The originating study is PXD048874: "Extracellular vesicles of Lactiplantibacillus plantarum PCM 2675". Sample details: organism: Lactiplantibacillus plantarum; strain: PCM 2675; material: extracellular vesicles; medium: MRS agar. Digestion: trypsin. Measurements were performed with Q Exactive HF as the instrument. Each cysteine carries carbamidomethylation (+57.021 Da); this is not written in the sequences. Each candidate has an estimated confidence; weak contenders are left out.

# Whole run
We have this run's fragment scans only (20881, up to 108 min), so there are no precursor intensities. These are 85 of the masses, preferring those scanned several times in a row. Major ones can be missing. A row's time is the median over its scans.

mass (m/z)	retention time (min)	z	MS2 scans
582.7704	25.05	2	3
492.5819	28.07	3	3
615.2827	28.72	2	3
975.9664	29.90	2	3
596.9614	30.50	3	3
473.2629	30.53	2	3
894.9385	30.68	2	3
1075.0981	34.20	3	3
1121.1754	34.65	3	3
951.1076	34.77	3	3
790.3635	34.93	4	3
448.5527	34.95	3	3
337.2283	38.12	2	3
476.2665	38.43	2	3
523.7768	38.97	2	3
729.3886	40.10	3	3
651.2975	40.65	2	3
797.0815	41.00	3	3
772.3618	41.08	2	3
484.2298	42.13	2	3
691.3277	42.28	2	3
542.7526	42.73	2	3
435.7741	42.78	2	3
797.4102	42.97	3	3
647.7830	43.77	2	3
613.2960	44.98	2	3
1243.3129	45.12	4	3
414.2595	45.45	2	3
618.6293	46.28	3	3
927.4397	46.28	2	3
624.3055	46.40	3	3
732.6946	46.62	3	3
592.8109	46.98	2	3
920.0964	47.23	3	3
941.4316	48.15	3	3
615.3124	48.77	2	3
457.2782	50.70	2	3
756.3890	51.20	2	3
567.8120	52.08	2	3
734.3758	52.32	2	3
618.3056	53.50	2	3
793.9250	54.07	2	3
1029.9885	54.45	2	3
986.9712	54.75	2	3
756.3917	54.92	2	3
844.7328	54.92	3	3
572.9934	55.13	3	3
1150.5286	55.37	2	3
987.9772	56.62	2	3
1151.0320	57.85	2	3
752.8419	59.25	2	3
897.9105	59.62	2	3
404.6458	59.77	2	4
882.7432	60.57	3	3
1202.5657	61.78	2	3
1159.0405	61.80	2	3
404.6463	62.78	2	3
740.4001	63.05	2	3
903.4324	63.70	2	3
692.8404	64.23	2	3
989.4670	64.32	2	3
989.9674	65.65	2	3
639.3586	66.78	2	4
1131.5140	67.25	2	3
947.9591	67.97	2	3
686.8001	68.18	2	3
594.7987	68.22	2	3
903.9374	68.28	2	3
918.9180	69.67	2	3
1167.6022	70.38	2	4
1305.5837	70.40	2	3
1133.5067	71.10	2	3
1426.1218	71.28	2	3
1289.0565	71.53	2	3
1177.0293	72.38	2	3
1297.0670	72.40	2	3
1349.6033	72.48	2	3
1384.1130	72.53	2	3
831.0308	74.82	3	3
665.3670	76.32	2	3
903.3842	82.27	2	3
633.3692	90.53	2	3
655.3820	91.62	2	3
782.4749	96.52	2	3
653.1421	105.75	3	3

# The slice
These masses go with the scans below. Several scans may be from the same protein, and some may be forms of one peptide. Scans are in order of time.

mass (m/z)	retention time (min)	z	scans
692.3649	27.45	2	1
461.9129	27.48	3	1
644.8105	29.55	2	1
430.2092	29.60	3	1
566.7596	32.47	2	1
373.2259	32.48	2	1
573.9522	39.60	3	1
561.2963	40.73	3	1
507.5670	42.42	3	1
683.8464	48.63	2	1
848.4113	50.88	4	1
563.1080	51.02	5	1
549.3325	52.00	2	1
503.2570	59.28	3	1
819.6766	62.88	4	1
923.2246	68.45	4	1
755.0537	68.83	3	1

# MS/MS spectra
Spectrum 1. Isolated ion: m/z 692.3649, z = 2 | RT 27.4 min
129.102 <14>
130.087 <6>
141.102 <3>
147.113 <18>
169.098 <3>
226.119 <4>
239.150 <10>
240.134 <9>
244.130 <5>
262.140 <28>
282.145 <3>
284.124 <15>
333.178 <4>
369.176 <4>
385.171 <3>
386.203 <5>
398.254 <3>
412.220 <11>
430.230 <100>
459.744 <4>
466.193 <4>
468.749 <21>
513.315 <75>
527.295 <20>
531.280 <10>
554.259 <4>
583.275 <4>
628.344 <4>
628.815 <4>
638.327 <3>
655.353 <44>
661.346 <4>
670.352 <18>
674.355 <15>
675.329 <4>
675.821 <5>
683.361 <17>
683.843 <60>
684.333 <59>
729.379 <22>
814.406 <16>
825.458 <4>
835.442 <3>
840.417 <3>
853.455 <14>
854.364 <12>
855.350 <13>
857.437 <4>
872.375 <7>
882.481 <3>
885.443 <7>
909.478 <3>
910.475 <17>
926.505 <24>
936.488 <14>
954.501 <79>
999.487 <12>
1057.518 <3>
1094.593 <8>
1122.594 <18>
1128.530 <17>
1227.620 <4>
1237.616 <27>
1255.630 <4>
Fragment annotation: 129.102 y(1)-H2O; 130.087 y(1)-NH3; 141.102 int PA-CO; 147.113 y(1); 169.098 int PA; 226.119 int QP; 244.130 y(2)-H2O; 262.140 y(2); 284.124 int PAD; 333.178 y(3); 385.171 int TPAD; 398.254 b(4); 412.220 y(4)-H2O; 430.230 y(4); 468.749 b(9)-H2O++; 527.295 b(5); 531.280 y(5); 583.275 int PTTPAD; 638.327 b(6)-NH3; 655.353 b(6); 683.361 p-H2O++; 729.379 y(7); 825.458 a(8); 835.442 b(8)-H2O; 840.417 y(8)-NH3; 853.455 b(8); 857.437 y(8); 926.505 a(9); 936.488 b(9)-H2O; 954.501 b(9); 1057.518 y(10); 1094.593 a(11); 1122.594 b(11); 1227.620 y(12); 1237.616 b(12)
Candidate: RAVAEQPTTPADK - firm
Source protein: LapA family protein (JH395_06525, A0A0G9GQ85, Lactiplantibacillus plantarum)

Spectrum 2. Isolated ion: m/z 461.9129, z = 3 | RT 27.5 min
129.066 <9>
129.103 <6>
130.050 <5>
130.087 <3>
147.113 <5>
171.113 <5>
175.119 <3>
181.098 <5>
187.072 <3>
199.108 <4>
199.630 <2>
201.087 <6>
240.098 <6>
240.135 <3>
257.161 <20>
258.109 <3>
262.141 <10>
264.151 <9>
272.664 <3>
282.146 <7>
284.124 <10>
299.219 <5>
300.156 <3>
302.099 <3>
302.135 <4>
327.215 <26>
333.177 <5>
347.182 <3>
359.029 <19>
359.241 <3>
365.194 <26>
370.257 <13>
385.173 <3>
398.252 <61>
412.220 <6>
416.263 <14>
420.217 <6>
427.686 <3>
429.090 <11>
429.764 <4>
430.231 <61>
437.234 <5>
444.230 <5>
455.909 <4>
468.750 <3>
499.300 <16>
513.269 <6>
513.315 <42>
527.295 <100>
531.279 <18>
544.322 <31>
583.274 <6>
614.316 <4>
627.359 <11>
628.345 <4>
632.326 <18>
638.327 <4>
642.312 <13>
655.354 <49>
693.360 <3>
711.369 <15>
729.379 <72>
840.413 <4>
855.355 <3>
Same neutral mass as scan 1, in a different charge state and at about the same time. Recurring here: that scan's b(5), b(6), y(1), y(2), y(3), y(4), y(5) and y(7).
Fragment annotation: 129.103 y(1)-H2O; 130.087 y(1)-NH3; 147.113 y(1); 171.113 int AV; 181.098 int PT-H2O; 187.072 int AD; 199.108 int PT; 199.630 b(4)++; 201.087 int AE; 240.098 int EQ-H2O; 258.109 int EQ; 262.141 y(2); 264.151 b(5)++; 282.146 int VAE-H2O; 284.124 int PAD; 299.219 a(3); 300.156 int VAE; 327.215 b(3); 333.177 y(3); 365.194 y(7)++; 370.257 a(4); 385.173 int TPAD; 398.252 b(4); 412.220 y(4)-H2O; 420.217 y(8)-H2O++; 430.231 y(4); 455.909 p-H2O+++; 468.750 b(9)-H2O++; 499.300 a(5); 513.269 y(5)-H2O; 527.295 b(5); 531.279 y(5); 583.274 int PTTPAD; 614.316 y(12)++; 627.359 a(6); 632.326 y(6); 638.327 b(6)-NH3; 655.354 b(6); 711.369 y(7)-H2O; 729.379 y(7); 840.413 y(8)-NH3
Candidate: RAVAEQPTTPADK - firm
Source protein: LapA family protein (JH395_06525, A0A0G9GQ85, Lactiplantibacillus plantarum)

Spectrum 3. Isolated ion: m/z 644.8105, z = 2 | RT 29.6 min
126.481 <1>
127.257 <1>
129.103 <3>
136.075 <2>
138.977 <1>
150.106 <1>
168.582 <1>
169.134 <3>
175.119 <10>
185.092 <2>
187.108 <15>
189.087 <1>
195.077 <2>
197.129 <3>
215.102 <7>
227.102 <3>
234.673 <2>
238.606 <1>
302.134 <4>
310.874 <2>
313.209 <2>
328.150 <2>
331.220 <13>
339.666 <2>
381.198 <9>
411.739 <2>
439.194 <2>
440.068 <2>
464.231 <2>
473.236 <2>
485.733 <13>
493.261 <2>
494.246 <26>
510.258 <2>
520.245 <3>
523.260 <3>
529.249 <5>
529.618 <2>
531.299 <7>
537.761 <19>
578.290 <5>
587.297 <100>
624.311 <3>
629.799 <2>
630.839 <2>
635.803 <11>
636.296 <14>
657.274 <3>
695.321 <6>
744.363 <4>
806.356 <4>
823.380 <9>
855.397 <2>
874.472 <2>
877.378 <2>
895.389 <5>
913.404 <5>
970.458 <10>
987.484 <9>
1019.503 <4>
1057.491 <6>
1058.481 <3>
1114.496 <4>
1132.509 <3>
Fragment annotation: 175.119 y(1); 185.092 int SP; 187.108 a(2); 215.102 b(2); 227.102 int PE; 302.134 b(3); 313.209 y(2)-H2O; 328.150 int PET; 331.220 y(2); 381.198 y(6)++; 485.733 y(8)-NH3++; 494.246 y(8)++; 529.249 y(9)-NH3++; 531.299 y(4); 537.761 y(9)++; 578.290 y(10)-H2O++; 587.297 y(10)++; 635.803 p-H2O++; 636.296 p-NH3++; 657.274 int PETEAE; 744.363 y(6)-NH3; 970.458 y(8)-NH3; 987.484 y(8); 1057.491 y(9)-NH3; 1114.496 b(10)
Candidate: DVSPETEAERR - firm
Source protein: Iron-sulfur cluster biosynthesis family protein (D6U17_16980, A0AB37RCB4, Lactiplantibacillus pentosus)

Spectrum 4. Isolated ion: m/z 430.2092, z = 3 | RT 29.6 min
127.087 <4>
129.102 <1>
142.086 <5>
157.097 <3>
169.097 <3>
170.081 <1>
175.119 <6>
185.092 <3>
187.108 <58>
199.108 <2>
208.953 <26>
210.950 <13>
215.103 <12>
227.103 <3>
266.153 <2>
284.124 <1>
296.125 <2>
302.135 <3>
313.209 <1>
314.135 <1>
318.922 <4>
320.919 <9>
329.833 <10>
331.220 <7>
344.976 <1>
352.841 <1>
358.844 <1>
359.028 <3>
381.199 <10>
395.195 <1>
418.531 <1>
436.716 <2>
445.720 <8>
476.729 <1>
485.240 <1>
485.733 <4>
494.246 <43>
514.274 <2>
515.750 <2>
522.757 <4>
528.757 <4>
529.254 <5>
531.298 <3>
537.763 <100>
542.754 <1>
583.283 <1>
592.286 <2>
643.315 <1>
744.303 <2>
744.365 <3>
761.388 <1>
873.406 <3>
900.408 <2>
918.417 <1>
Same neutral mass as scan 3, in a different charge state and at about the same time. Recurring here: scan 3's b(2), b(3), y(1), y(2), y(4), y(6)++, y(8)++ and y(9)++.
Fragment annotation: 157.097 int SP-CO; 175.119 y(1); 185.092 int SP; 187.108 a(2); 199.108 int PE-CO; 215.103 b(2); 227.103 int PE; 266.153 y(4)++; 284.124 b(3)-H2O; 296.125 int SPE-H2O; 302.135 b(3); 313.209 y(2)-H2O; 314.135 int SPE; 329.833 y(8)+++; 331.220 y(2); 358.844 y(9)+++; 381.199 y(6)++; 436.716 y(7)-H2O++; 445.720 y(7)++; 485.240 y(8)-H2O++; 485.733 y(8)-NH3++; 494.246 y(8)++; 514.274 y(4)-NH3; 528.757 y(9)-H2O++; 529.254 y(9)-NH3++; 531.298 y(4); 537.763 y(9)++; 643.315 y(5)-NH3; 744.365 y(6)-NH3; 761.388 y(6); 873.406 y(7)-NH3
Candidate: DVSPETEAERR - firm
Source protein: Iron-sulfur cluster biosynthesis family protein (D6U17_16980, A0AB37RCB4, Lactiplantibacillus pentosus)

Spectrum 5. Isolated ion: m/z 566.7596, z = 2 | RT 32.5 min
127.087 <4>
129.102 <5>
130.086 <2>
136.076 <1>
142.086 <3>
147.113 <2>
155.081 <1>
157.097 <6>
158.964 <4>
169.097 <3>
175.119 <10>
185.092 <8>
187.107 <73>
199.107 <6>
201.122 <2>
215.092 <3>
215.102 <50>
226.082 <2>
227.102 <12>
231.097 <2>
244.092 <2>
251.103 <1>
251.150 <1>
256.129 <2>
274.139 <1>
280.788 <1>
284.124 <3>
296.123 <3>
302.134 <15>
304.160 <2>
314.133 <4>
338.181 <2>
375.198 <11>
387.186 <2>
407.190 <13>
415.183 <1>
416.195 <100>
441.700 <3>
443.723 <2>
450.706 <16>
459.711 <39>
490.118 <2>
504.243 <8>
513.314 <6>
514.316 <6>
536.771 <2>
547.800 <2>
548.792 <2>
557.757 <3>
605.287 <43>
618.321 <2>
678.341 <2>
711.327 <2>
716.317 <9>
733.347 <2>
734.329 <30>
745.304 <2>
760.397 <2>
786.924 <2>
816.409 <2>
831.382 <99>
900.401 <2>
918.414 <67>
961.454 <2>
Relative to scan 4, the neutral mass is about 156.10 Da lighter. Shared peaks include that scan's b(2), b(3) and y(1). Shifted by that mass, divided by the ion's charge: scan 4's y(4) to 375.198 (y(3) here), y(6) to 605.287 (y(5) here), y(8)++ to 416.195 (y(7)++ here), y(9)++ to 459.711 (y(8)++ here).
Fragment annotation: 157.097 int SP-CO; 175.119 y(1); 185.092 int SP; 187.107 a(2); 199.107 int PE-CO; 215.102 b(2); 227.102 int PE; 231.097 int ET; 274.139 a(3); 284.124 b(3)-H2O; 296.123 int SPE-H2O; 302.134 b(3); 304.160 y(2); 314.133 int SPE; 375.198 y(3); 407.190 y(7)-H2O++; 415.183 int SPET; 416.195 y(7)++; 450.706 y(8)-H2O++; 459.711 y(8)++; 504.243 y(4); 557.757 p-H2O++; 605.287 y(5); 716.317 y(6)-H2O; 734.329 y(6); 831.382 y(7); 900.401 y(8)-H2O; 918.414 y(8)
Candidate: DVSPETEAER - firm
Source protein: Iron-sulfur cluster biosynthesis family protein (D6U17_16980, A0AB37RCB4, Lactiplantibacillus pentosus)

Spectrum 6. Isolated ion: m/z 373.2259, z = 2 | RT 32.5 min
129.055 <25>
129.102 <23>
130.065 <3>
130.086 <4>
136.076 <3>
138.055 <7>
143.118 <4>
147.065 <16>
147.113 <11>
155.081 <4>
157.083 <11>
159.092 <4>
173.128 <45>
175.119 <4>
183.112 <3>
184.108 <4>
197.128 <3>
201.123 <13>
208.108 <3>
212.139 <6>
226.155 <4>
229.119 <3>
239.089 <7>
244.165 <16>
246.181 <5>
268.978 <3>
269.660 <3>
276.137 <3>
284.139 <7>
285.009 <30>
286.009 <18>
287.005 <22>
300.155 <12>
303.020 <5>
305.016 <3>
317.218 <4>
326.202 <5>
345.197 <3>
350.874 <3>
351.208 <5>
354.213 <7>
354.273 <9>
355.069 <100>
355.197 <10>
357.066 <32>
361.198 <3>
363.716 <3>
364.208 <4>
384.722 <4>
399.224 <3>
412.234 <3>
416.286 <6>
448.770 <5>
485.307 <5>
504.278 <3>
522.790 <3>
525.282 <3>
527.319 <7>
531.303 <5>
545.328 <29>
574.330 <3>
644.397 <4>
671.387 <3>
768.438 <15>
Fragment annotation: 129.102 y(1)-H2O; 130.086 y(1)-NH3; 147.113 y(1); 173.128 a(2); 183.112 b(2)-H2O; 201.123 b(2); 246.181 y(2); 300.155 int EVA; 317.218 y(3); 399.224 int VEVA; 416.286 y(4); 527.319 y(5)-H2O; 545.328 y(5); 644.397 y(6)
Candidate: TVEVAVK - firm
Source protein: Small ribosomal subunit protein uS11 (rpsK, Q88XW1, Lactiplantibacillus plantarum)

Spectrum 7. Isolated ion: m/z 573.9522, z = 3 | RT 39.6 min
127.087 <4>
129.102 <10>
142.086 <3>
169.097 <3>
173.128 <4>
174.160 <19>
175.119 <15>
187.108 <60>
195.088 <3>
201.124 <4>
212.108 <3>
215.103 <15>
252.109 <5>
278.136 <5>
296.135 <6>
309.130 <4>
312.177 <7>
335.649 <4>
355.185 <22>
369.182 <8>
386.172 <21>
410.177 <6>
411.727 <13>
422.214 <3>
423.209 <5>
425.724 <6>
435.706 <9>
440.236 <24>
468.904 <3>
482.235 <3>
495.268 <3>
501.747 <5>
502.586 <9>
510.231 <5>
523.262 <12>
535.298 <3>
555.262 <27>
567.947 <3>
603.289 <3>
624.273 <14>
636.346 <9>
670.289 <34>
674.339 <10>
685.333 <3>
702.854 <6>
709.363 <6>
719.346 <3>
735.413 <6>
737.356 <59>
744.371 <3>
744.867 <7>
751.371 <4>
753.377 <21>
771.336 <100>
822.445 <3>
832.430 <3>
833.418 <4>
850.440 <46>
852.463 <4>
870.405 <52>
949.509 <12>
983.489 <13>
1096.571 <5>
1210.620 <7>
Fragment annotation: 173.128 int VT-CO; 175.119 y(1); 187.108 a(2); 195.088 int GH; 201.124 int VT; 212.108 y(3)-NH3++; 215.103 b(2); 252.109 int HN; 278.136 y(4)++; 296.135 int TGH; 309.130 int GHN; 312.177 y(2); 335.649 y(5)++; 369.182 b(7)++; 386.172 y(6)++; 410.177 int TGHN; 422.214 int GHNL; 423.209 y(3)-NH3; 425.724 b(8)++; 435.706 y(7)++; 440.236 y(3); 468.904 y(12)+++; 482.235 a(5); 502.586 y(13)+++; 510.231 b(5); 555.262 y(4); 567.947 p-H2O+++; 624.273 b(6); 670.289 y(5); 674.339 y(11)++; 702.854 y(12)++; 709.363 a(7); 719.346 b(7)-H2O; 737.356 b(7); 744.371 y(13)-H2O++; 744.867 y(13)-NH3++; 753.377 y(13)++; 771.336 y(6); 822.445 a(8); 832.430 b(8)-H2O; 833.418 b(8)-NH3; 850.440 b(8); 870.405 y(7); 949.509 b(9); 983.489 y(8); 1096.571 y(9); 1210.620 y(10)
Candidate: DVTGHNLLVTDDQHR - firm
Source protein: Glutathione reductase (gshR2, F9UN44, Lactiplantibacillus plantarum)

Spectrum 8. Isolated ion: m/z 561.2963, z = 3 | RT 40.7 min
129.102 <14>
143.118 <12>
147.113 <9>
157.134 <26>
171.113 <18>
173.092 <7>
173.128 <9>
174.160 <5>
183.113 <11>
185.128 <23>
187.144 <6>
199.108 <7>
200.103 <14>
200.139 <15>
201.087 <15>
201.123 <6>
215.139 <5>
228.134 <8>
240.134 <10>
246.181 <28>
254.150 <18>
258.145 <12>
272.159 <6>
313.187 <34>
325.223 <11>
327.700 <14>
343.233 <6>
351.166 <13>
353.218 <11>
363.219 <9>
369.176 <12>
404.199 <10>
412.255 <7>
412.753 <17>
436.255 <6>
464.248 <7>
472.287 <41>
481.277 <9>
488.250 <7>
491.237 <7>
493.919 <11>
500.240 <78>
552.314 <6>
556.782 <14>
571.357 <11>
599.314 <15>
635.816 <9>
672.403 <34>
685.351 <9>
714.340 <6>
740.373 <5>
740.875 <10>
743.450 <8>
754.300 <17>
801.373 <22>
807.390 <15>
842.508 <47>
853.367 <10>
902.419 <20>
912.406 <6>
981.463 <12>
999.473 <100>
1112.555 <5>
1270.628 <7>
Fragment annotation: 129.102 y(1)-H2O; 147.113 y(1); 157.134 a(2); 171.113 int PT-CO; 185.128 b(2); 187.144 int TL-CO; 199.108 int PT; 200.103 int AQ; 200.139 int QV-CO; 215.139 int TL; 228.134 int QV; 240.134 int VGT-H2O; 246.181 y(2); 254.150 int GTL-H2O; 258.145 int VGT; 272.159 int GTL; 313.187 b(3); 412.255 b(4); 491.237 y(9)-H2O++; 500.240 y(9)++; 552.314 b(6)-H2O; 556.782 y(10)++; 599.314 y(5); 635.816 y(12)++; 685.351 y(13)++; 714.340 y(6); 740.373 y(14)-H2O++; 801.373 y(7); 902.419 y(8); 981.463 y(9)-H2O; 999.473 y(9); 1112.555 y(10); 1270.628 y(12)
Candidate: LAQVGTLPTSDTHDVK - firm
Source protein: a variant or close relative of Glutathione reductase (gshR2, F9UN44, Lactiplantibacillus plantarum)

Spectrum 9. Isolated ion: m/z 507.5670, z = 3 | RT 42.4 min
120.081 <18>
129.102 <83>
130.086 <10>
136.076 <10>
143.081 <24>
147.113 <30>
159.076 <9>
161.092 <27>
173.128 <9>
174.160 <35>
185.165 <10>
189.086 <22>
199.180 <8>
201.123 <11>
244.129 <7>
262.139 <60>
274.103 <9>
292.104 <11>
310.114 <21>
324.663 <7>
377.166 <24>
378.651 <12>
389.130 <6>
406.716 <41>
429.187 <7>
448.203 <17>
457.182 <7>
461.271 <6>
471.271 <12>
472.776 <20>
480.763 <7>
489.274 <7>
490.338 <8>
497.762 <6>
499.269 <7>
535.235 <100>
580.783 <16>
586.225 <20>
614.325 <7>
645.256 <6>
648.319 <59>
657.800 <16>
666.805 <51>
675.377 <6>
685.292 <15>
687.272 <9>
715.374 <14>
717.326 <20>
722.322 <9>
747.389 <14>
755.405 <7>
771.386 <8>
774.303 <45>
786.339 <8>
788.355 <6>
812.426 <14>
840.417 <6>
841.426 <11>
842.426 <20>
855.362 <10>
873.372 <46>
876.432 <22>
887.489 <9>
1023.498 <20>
Fragment annotation: 120.081 Imm-F; 129.102 y(1)-H2O; 130.086 y(1)-NH3; 147.113 y(1); 159.076 int TG; 161.092 a(2); 173.128 int LS-CO; 189.086 b(2); 201.123 int LS; 244.129 y(2)-H2O; 262.139 y(2); 274.103 int TGD; 310.114 int GDH; 324.663 y(6)++; 377.166 y(3); 378.651 b(7)-H2O++; 389.130 int SADD; 448.203 y(4); 457.182 int GDHF; 535.235 y(5); 580.783 y(10)++; 645.256 b(6); 648.319 y(6); 657.800 y(12)-H2O++; 666.805 y(12)++; 717.326 y(13)++; 747.389 y(7); 774.303 b(7); 855.362 b(8)-H2O; 873.372 b(8); 876.432 y(8); 1023.498 y(9)
Candidate: STGDHFEVLSADDK - firm
Source protein: Glutathione reductase (gshR2, F9UN44, Lactiplantibacillus plantarum)

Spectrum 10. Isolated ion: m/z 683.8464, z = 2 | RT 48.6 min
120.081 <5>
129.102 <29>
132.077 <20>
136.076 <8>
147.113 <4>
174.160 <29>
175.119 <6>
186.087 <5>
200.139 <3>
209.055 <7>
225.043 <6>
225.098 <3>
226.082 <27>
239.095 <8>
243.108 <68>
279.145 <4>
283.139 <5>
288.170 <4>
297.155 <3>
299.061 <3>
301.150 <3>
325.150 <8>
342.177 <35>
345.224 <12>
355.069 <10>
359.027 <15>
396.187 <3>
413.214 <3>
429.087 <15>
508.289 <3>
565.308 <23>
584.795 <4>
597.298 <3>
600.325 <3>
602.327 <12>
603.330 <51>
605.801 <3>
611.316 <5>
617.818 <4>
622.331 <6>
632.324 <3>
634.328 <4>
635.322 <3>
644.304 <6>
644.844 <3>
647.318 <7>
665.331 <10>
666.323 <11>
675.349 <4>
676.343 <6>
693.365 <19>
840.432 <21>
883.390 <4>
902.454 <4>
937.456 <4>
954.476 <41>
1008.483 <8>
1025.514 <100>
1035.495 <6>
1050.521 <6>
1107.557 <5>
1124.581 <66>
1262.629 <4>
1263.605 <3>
Fragment annotation: 120.081 Imm-F; 136.076 Imm-Y; 175.119 y(1); 186.087 int AN; 225.098 b(2)-H2O; 226.082 b(2)-NH3; 243.108 b(2); 325.150 b(3)-NH3; 342.177 b(3); 345.224 y(3); 396.187 b(4)-NH3; 413.214 b(4); 508.289 y(4); 565.308 y(5); 676.343 y(6)-NH3; 693.365 y(6); 840.432 y(7); 937.456 y(8)-NH3; 954.476 y(8); 1008.483 y(9)-NH3; 1025.514 y(9); 1107.557 y(10)-NH3; 1124.581 y(10)
Candidate: NQVANFQGYGLR - firm
Source protein: Glutathione reductase (gshR2, F9UN44, Lactiplantibacillus plantarum)

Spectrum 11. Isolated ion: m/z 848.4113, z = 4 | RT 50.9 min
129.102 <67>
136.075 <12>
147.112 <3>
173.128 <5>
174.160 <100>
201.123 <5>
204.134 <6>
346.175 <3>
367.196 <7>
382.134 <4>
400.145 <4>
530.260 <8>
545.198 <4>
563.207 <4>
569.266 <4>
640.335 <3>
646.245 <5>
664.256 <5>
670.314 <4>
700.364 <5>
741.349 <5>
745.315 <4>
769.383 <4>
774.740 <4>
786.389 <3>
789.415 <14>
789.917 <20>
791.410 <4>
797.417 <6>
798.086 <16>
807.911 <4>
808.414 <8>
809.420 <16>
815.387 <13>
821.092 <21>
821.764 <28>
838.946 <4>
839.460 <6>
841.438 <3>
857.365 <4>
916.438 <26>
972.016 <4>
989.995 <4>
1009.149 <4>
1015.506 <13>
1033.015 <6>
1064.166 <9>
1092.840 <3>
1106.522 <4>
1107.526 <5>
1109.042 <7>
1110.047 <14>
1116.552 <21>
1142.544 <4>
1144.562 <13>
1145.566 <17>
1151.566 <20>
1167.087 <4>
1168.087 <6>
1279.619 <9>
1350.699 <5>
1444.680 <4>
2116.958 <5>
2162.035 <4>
Fragment annotation: none
Candidate: none found

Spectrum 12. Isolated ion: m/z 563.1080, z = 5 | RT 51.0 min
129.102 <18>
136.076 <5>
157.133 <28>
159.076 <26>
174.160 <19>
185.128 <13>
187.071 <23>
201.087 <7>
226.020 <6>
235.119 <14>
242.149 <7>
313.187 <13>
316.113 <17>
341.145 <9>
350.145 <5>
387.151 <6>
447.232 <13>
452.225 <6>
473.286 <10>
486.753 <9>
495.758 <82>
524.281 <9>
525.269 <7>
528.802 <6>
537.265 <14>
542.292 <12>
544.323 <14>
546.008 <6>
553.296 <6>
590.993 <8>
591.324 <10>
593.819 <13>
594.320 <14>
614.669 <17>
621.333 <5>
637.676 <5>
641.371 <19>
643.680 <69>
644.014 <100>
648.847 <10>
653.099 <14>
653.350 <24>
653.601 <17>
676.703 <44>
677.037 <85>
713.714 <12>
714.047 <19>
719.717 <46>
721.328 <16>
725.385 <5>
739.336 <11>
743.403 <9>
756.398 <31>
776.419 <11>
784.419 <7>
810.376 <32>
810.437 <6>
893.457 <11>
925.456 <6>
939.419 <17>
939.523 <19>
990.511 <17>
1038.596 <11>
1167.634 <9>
Fragment annotation: 129.102 y(1)-H2O; 157.133 a(2); 159.076 int TG; 185.128 b(2); 235.119 int PH; 242.149 int LQ; 313.187 b(3); 350.145 int PHN[Deamidated]; 447.232 y(8)++; 486.753 y(9)-H2O++; 495.758 y(9)++; 524.281 b(6)-H2O; 525.269 b(6)-NH3; 542.292 b(6); 553.296 y(15)+++; 590.993 y(16)+++; 591.324 y(16)+++ isotope; 593.819 y(11)++; 594.320 y(11)++ isotope; 614.669 y(17)+++; 641.371 y(6); 643.680 y(18)+++; 644.014 y(18)+++ isotope; 676.703 y(19)+++; 677.037 y(19)+++ isotope; 719.717 y(20)+++; 756.398 y(7); 776.419 y(22)+++; 784.419 b(8); 893.457 y(8); 990.511 y(9)
Candidate: ALQATGLEVSAIRDVTPVPHN[Deamidated]GSRPPK - firm
Source protein: Small ribosomal subunit protein uS11 (rpsK, Q88XW1, Lactiplantibacillus plantarum)

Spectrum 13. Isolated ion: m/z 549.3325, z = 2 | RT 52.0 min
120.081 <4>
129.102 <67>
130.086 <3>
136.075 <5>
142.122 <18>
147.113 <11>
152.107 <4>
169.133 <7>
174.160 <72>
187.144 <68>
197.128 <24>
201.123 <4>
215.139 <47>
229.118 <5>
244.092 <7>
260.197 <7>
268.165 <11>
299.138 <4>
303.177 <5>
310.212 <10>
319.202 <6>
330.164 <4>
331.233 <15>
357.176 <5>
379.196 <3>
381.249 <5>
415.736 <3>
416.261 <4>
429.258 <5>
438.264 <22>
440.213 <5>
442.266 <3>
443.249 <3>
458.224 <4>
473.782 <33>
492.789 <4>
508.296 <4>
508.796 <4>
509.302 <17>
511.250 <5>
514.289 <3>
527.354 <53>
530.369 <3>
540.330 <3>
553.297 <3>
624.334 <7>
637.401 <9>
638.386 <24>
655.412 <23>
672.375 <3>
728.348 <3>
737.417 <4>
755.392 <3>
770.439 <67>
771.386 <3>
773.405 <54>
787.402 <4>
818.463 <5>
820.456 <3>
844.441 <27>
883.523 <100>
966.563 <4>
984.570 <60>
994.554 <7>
Fragment annotation: 129.102 y(1)-H2O; 130.086 y(1)-NH3; 147.113 y(1); 187.144 a(2); 197.128 b(2)-H2O; 201.123 int LD-CO; 215.139 b(2); 229.118 int LD; 244.092 int DQ; 260.197 y(2); 268.165 int PVA; 310.212 b(3)-H2O; 330.164 int TLD; 331.233 y(3); 357.176 int LDQ; 381.249 int PVAL; 440.213 int DQPV; 442.266 y(8)++; 443.249 b(4); 458.224 int TLDQ; 492.789 y(9)++; 527.354 y(5); 540.330 p-H2O++; 553.297 b(5)-H2O; 638.386 y(6)-NH3; 655.412 y(6); 770.439 y(7); 820.456 b(8)-H2O; 883.523 y(8); 966.563 y(9)-H2O; 984.570 y(9)
Candidate: ITLDQPVALK - good; or ITLDQPVAIK - speculative
Source protein: Glutathione reductase (gshR2, F9UN44, Lactiplantibacillus plantarum)

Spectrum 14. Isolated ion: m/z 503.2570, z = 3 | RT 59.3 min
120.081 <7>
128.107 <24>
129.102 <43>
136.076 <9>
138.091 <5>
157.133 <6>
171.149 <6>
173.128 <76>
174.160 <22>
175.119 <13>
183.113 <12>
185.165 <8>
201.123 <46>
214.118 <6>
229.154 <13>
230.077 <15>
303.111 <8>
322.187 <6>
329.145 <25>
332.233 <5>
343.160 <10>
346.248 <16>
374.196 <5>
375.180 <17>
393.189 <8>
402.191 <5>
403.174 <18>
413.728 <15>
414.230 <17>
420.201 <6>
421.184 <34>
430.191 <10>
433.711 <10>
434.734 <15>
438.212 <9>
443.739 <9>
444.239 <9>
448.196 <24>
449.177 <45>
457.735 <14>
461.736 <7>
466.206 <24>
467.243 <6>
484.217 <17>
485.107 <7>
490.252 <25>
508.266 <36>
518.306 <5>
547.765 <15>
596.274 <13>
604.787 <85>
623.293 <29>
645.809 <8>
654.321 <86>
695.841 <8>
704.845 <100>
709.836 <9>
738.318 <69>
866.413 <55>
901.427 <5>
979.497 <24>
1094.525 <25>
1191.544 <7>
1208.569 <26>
Fragment annotation: 120.081 Imm-F; 173.128 a(2); 175.119 y(1); 183.113 b(2)-H2O; 201.123 b(2); 214.118 int VN; 230.077 int ND; 322.187 y(2); 329.145 int VND; 343.160 int NDL; 414.230 b(4); 430.191 int TVND; 433.711 y(6)++; 490.252 y(7)++; 508.266 y(3); 547.765 y(8)++; 596.274 y(9)-NH3++; 604.787 y(9)++; 623.293 y(4); 645.809 y(10)-NH3++; 654.321 y(10)++; 695.841 y(11)-H2O++; 704.845 y(11)++; 738.318 y(5); 866.413 y(6); 979.497 y(7); 1094.525 y(8); 1191.544 y(9)-NH3; 1208.569 y(9)
Candidate: VTVNDLKDDWFR - firm
Source protein: Glutathione reductase (gshR2, F9UN44, Lactiplantibacillus plantarum)

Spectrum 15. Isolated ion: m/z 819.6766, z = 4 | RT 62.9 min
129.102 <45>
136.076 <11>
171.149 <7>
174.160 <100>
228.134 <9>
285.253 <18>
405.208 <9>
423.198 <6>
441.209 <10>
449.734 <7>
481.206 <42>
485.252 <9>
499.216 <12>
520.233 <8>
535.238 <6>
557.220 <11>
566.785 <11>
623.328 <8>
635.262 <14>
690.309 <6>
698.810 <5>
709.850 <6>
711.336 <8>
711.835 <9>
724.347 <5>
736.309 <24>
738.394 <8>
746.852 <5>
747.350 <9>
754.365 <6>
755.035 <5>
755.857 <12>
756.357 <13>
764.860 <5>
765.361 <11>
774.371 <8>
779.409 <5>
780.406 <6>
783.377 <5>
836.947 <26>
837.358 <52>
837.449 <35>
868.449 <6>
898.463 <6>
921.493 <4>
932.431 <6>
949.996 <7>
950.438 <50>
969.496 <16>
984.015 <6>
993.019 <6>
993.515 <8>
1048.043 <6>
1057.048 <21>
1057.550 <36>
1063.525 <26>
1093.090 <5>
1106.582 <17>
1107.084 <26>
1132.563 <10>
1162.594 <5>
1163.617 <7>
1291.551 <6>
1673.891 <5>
Fragment annotation: 129.102 y(1)-H2O; 136.076 Imm-Y; 228.134 b(2); 405.208 y(4); 441.209 int PAGSQ; 449.734 b(8)++; 485.252 b(9)++; 520.233 y(5); 566.785 b(10)++; 623.328 b(11)++; 635.262 y(6); 736.309 y(7); 780.406 b(14)++; 836.947 b(15)++; 837.358 y(8); 837.449 b(15)++ isotope; 898.463 b(8); 932.431 y(9)-H2O; 950.438 y(9); 969.496 b(9); 984.015 b(19)-H2O++; 993.019 b(19)++; 993.515 b(19)++ isotope; 1048.043 b(20)-H2O++; 1057.048 b(20)++; 1057.550 b(20)++ isotope; 1063.525 y(10); 1106.582 b(21)++; 1107.084 b(21)++ isotope; 1132.563 b(10); 1162.594 y(11)
Candidate: INIKDDAQAYLADKIPAGSQVILTTDDGSNK selected as M+1 - firm
Source protein: Iron-sulfur cluster biosynthesis family protein (D6U17_16980, A0AB37RCB4, Lactiplantibacillus pentosus)

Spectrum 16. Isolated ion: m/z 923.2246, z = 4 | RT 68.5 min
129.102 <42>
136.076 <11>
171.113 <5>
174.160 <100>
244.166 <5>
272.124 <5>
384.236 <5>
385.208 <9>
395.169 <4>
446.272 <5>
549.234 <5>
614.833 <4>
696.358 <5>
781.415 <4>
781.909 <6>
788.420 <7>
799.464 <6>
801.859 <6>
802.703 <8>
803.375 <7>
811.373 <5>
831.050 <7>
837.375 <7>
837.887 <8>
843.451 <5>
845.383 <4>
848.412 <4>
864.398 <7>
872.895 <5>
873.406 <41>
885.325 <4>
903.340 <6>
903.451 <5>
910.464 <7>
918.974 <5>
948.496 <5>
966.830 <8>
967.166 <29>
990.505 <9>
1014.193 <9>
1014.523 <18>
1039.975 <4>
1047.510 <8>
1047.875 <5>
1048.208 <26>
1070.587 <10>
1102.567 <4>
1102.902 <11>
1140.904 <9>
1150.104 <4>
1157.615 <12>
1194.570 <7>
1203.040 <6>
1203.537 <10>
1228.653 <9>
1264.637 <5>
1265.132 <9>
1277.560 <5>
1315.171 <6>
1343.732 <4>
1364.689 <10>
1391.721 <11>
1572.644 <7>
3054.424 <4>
Fragment annotation: 129.102 y(1)-H2O; 136.076 Imm-Y; 171.113 b(2); 244.166 y(2); 272.124 int GVD; 385.208 b(4); 614.833 y(12)++; 696.358 y(13)++; 781.415 y(15)++; 799.464 y(7); 848.412 b(9); 966.830 y(28)+++; 967.166 y(28)+++ isotope; 990.505 y(29)+++; 1014.193 y(30)+++; 1014.523 y(30)+++ isotope; 1047.875 y(31)+++; 1048.208 y(31)+++ isotope; 1070.587 y(10); 1157.615 y(11); 1228.653 y(12); 1264.637 y(24)++; 1265.132 y(24)++ isotope; 1364.689 y(26)++; 1391.721 y(13)
Candidate: IGVDYTAAGITVDDHLQTSVAGIYASGDVLAKDQPK selected as M+1 - good
Source protein: Glutathione reductase (gshR2, F9UN44, Lactiplantibacillus plantarum)

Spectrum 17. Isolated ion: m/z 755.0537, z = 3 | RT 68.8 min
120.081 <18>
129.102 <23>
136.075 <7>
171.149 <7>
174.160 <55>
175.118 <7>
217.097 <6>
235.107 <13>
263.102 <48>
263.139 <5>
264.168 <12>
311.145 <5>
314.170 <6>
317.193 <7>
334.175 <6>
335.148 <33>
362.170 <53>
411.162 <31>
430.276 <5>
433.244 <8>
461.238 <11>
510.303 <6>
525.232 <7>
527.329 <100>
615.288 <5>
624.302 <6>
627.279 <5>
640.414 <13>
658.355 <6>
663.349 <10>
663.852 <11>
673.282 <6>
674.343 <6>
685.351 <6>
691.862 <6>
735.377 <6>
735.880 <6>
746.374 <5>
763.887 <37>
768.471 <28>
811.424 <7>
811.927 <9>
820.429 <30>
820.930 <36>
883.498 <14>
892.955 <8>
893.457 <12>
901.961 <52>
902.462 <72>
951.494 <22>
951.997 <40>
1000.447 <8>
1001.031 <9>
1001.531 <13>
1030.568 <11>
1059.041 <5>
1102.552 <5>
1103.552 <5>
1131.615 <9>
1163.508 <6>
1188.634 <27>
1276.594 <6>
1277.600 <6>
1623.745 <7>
Fragment annotation: 120.081 Imm-F; 136.075 Imm-Y; 175.118 y(1); 235.107 a(2); 263.102 b(2); 263.139 int VY; 264.168 y(5)++; 314.170 int DVV; 317.193 y(3); 334.175 a(3); 362.170 b(3); 430.276 y(4); 433.244 y(9)-H2O++; 461.238 b(4); 510.303 y(5)-NH3; 527.329 y(5); 624.302 b(5); 640.414 y(6); 663.349 y(13)++; 663.852 y(13)++ isotope; 691.862 y(14)++; 735.377 y(15)++; 735.880 y(15)++ isotope; 763.887 y(16)++; 768.471 y(8); 811.424 y(17)-H2O++; 811.927 y(17)-H2O++ isotope; 820.429 y(17)++; 820.930 y(17)++ isotope; 883.498 y(9); 892.955 y(18)-H2O++; 893.457 y(18)-H2O++ isotope; 901.961 y(18)++; 902.462 y(18)++ isotope; 951.494 y(19)++; 951.997 y(19)++ isotope; 1001.031 y(20)++; 1001.531 y(20)++ isotope; 1030.568 y(10); 1131.615 y(11); 1188.634 y(12); 1623.745 b(16)
Candidate: FDVVYLGSGHGTFDGAIPLAAR - firm
Source protein: Glutathione reductase (gshR2, F9UN44, Lactiplantibacillus plantarum)

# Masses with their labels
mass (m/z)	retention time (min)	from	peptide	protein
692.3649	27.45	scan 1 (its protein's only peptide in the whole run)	RAVAEQPTTPADK	LapA family protein (A0A0G9GQ85) (rests on one peptide)
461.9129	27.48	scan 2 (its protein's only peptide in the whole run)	RAVAEQPTTPADK	LapA family protein (A0A0G9GQ85) (rests on one peptide)
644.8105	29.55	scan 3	DVSPETEAERR	Iron-sulfur cluster biosynthesis family protein (A0AB37RCB4)
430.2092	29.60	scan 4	DVSPETEAERR	Iron-sulfur cluster biosynthesis family protein (A0AB37RCB4)
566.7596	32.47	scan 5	DVSPETEAER	Iron-sulfur cluster biosynthesis family protein (A0AB37RCB4)
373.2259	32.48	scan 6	TVEVAVK	rpsK
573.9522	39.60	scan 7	DVTGHNLLVTDDQHR	gshR2
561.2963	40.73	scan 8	LAQVGTLPTSDTHDVK	a variant or close relative of gshR2
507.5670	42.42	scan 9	STGDHFEVLSADDK	gshR2
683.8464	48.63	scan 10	NQVANFQGYGLR	gshR2
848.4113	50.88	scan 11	no label	-
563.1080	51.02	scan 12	ALQATGLEVSAIRDVTPVPHN[Deamidated]GSRPPK	rpsK
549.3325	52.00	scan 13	ITLDQPVALK	gshR2
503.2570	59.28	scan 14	VTVNDLKDDWFR	gshR2
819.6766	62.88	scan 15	INIKDDAQAYLADKIPAGSQVILTTDDGSNK selected as M+1	Iron-sulfur cluster biosynthesis family protein (A0AB37RCB4)
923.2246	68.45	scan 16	IGVDYTAAGITVDDHLQTSVAGIYASGDVLAKDQPK selected as M+1	gshR2
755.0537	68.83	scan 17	FDVVYLGSGHGTFDGAIPLAAR	gshR2

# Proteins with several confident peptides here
- Scans 3, 4, 5 and 15: 3 peptides of Iron-sulfur cluster biosynthesis family protein (D6U17_16980, A0AB37RCB4, Lactiplantibacillus pentosus). These scans cover residues 3-33 and 114-124 of its 135 residues.
- Scans 6 and 12: 2 peptides of Small ribosomal subunit protein uS11 (rpsK, Q88XW1, Lactiplantibacillus plantarum). These scans cover residues 81-87 and 99-125 of its 129 residues.
- Scans 7, 8, 9, 10, 13, 14, 16 and 17: 8 peptides of Glutathione reductase (gshR2, F9UN44, Lactiplantibacillus plantarum) or of its close relatives.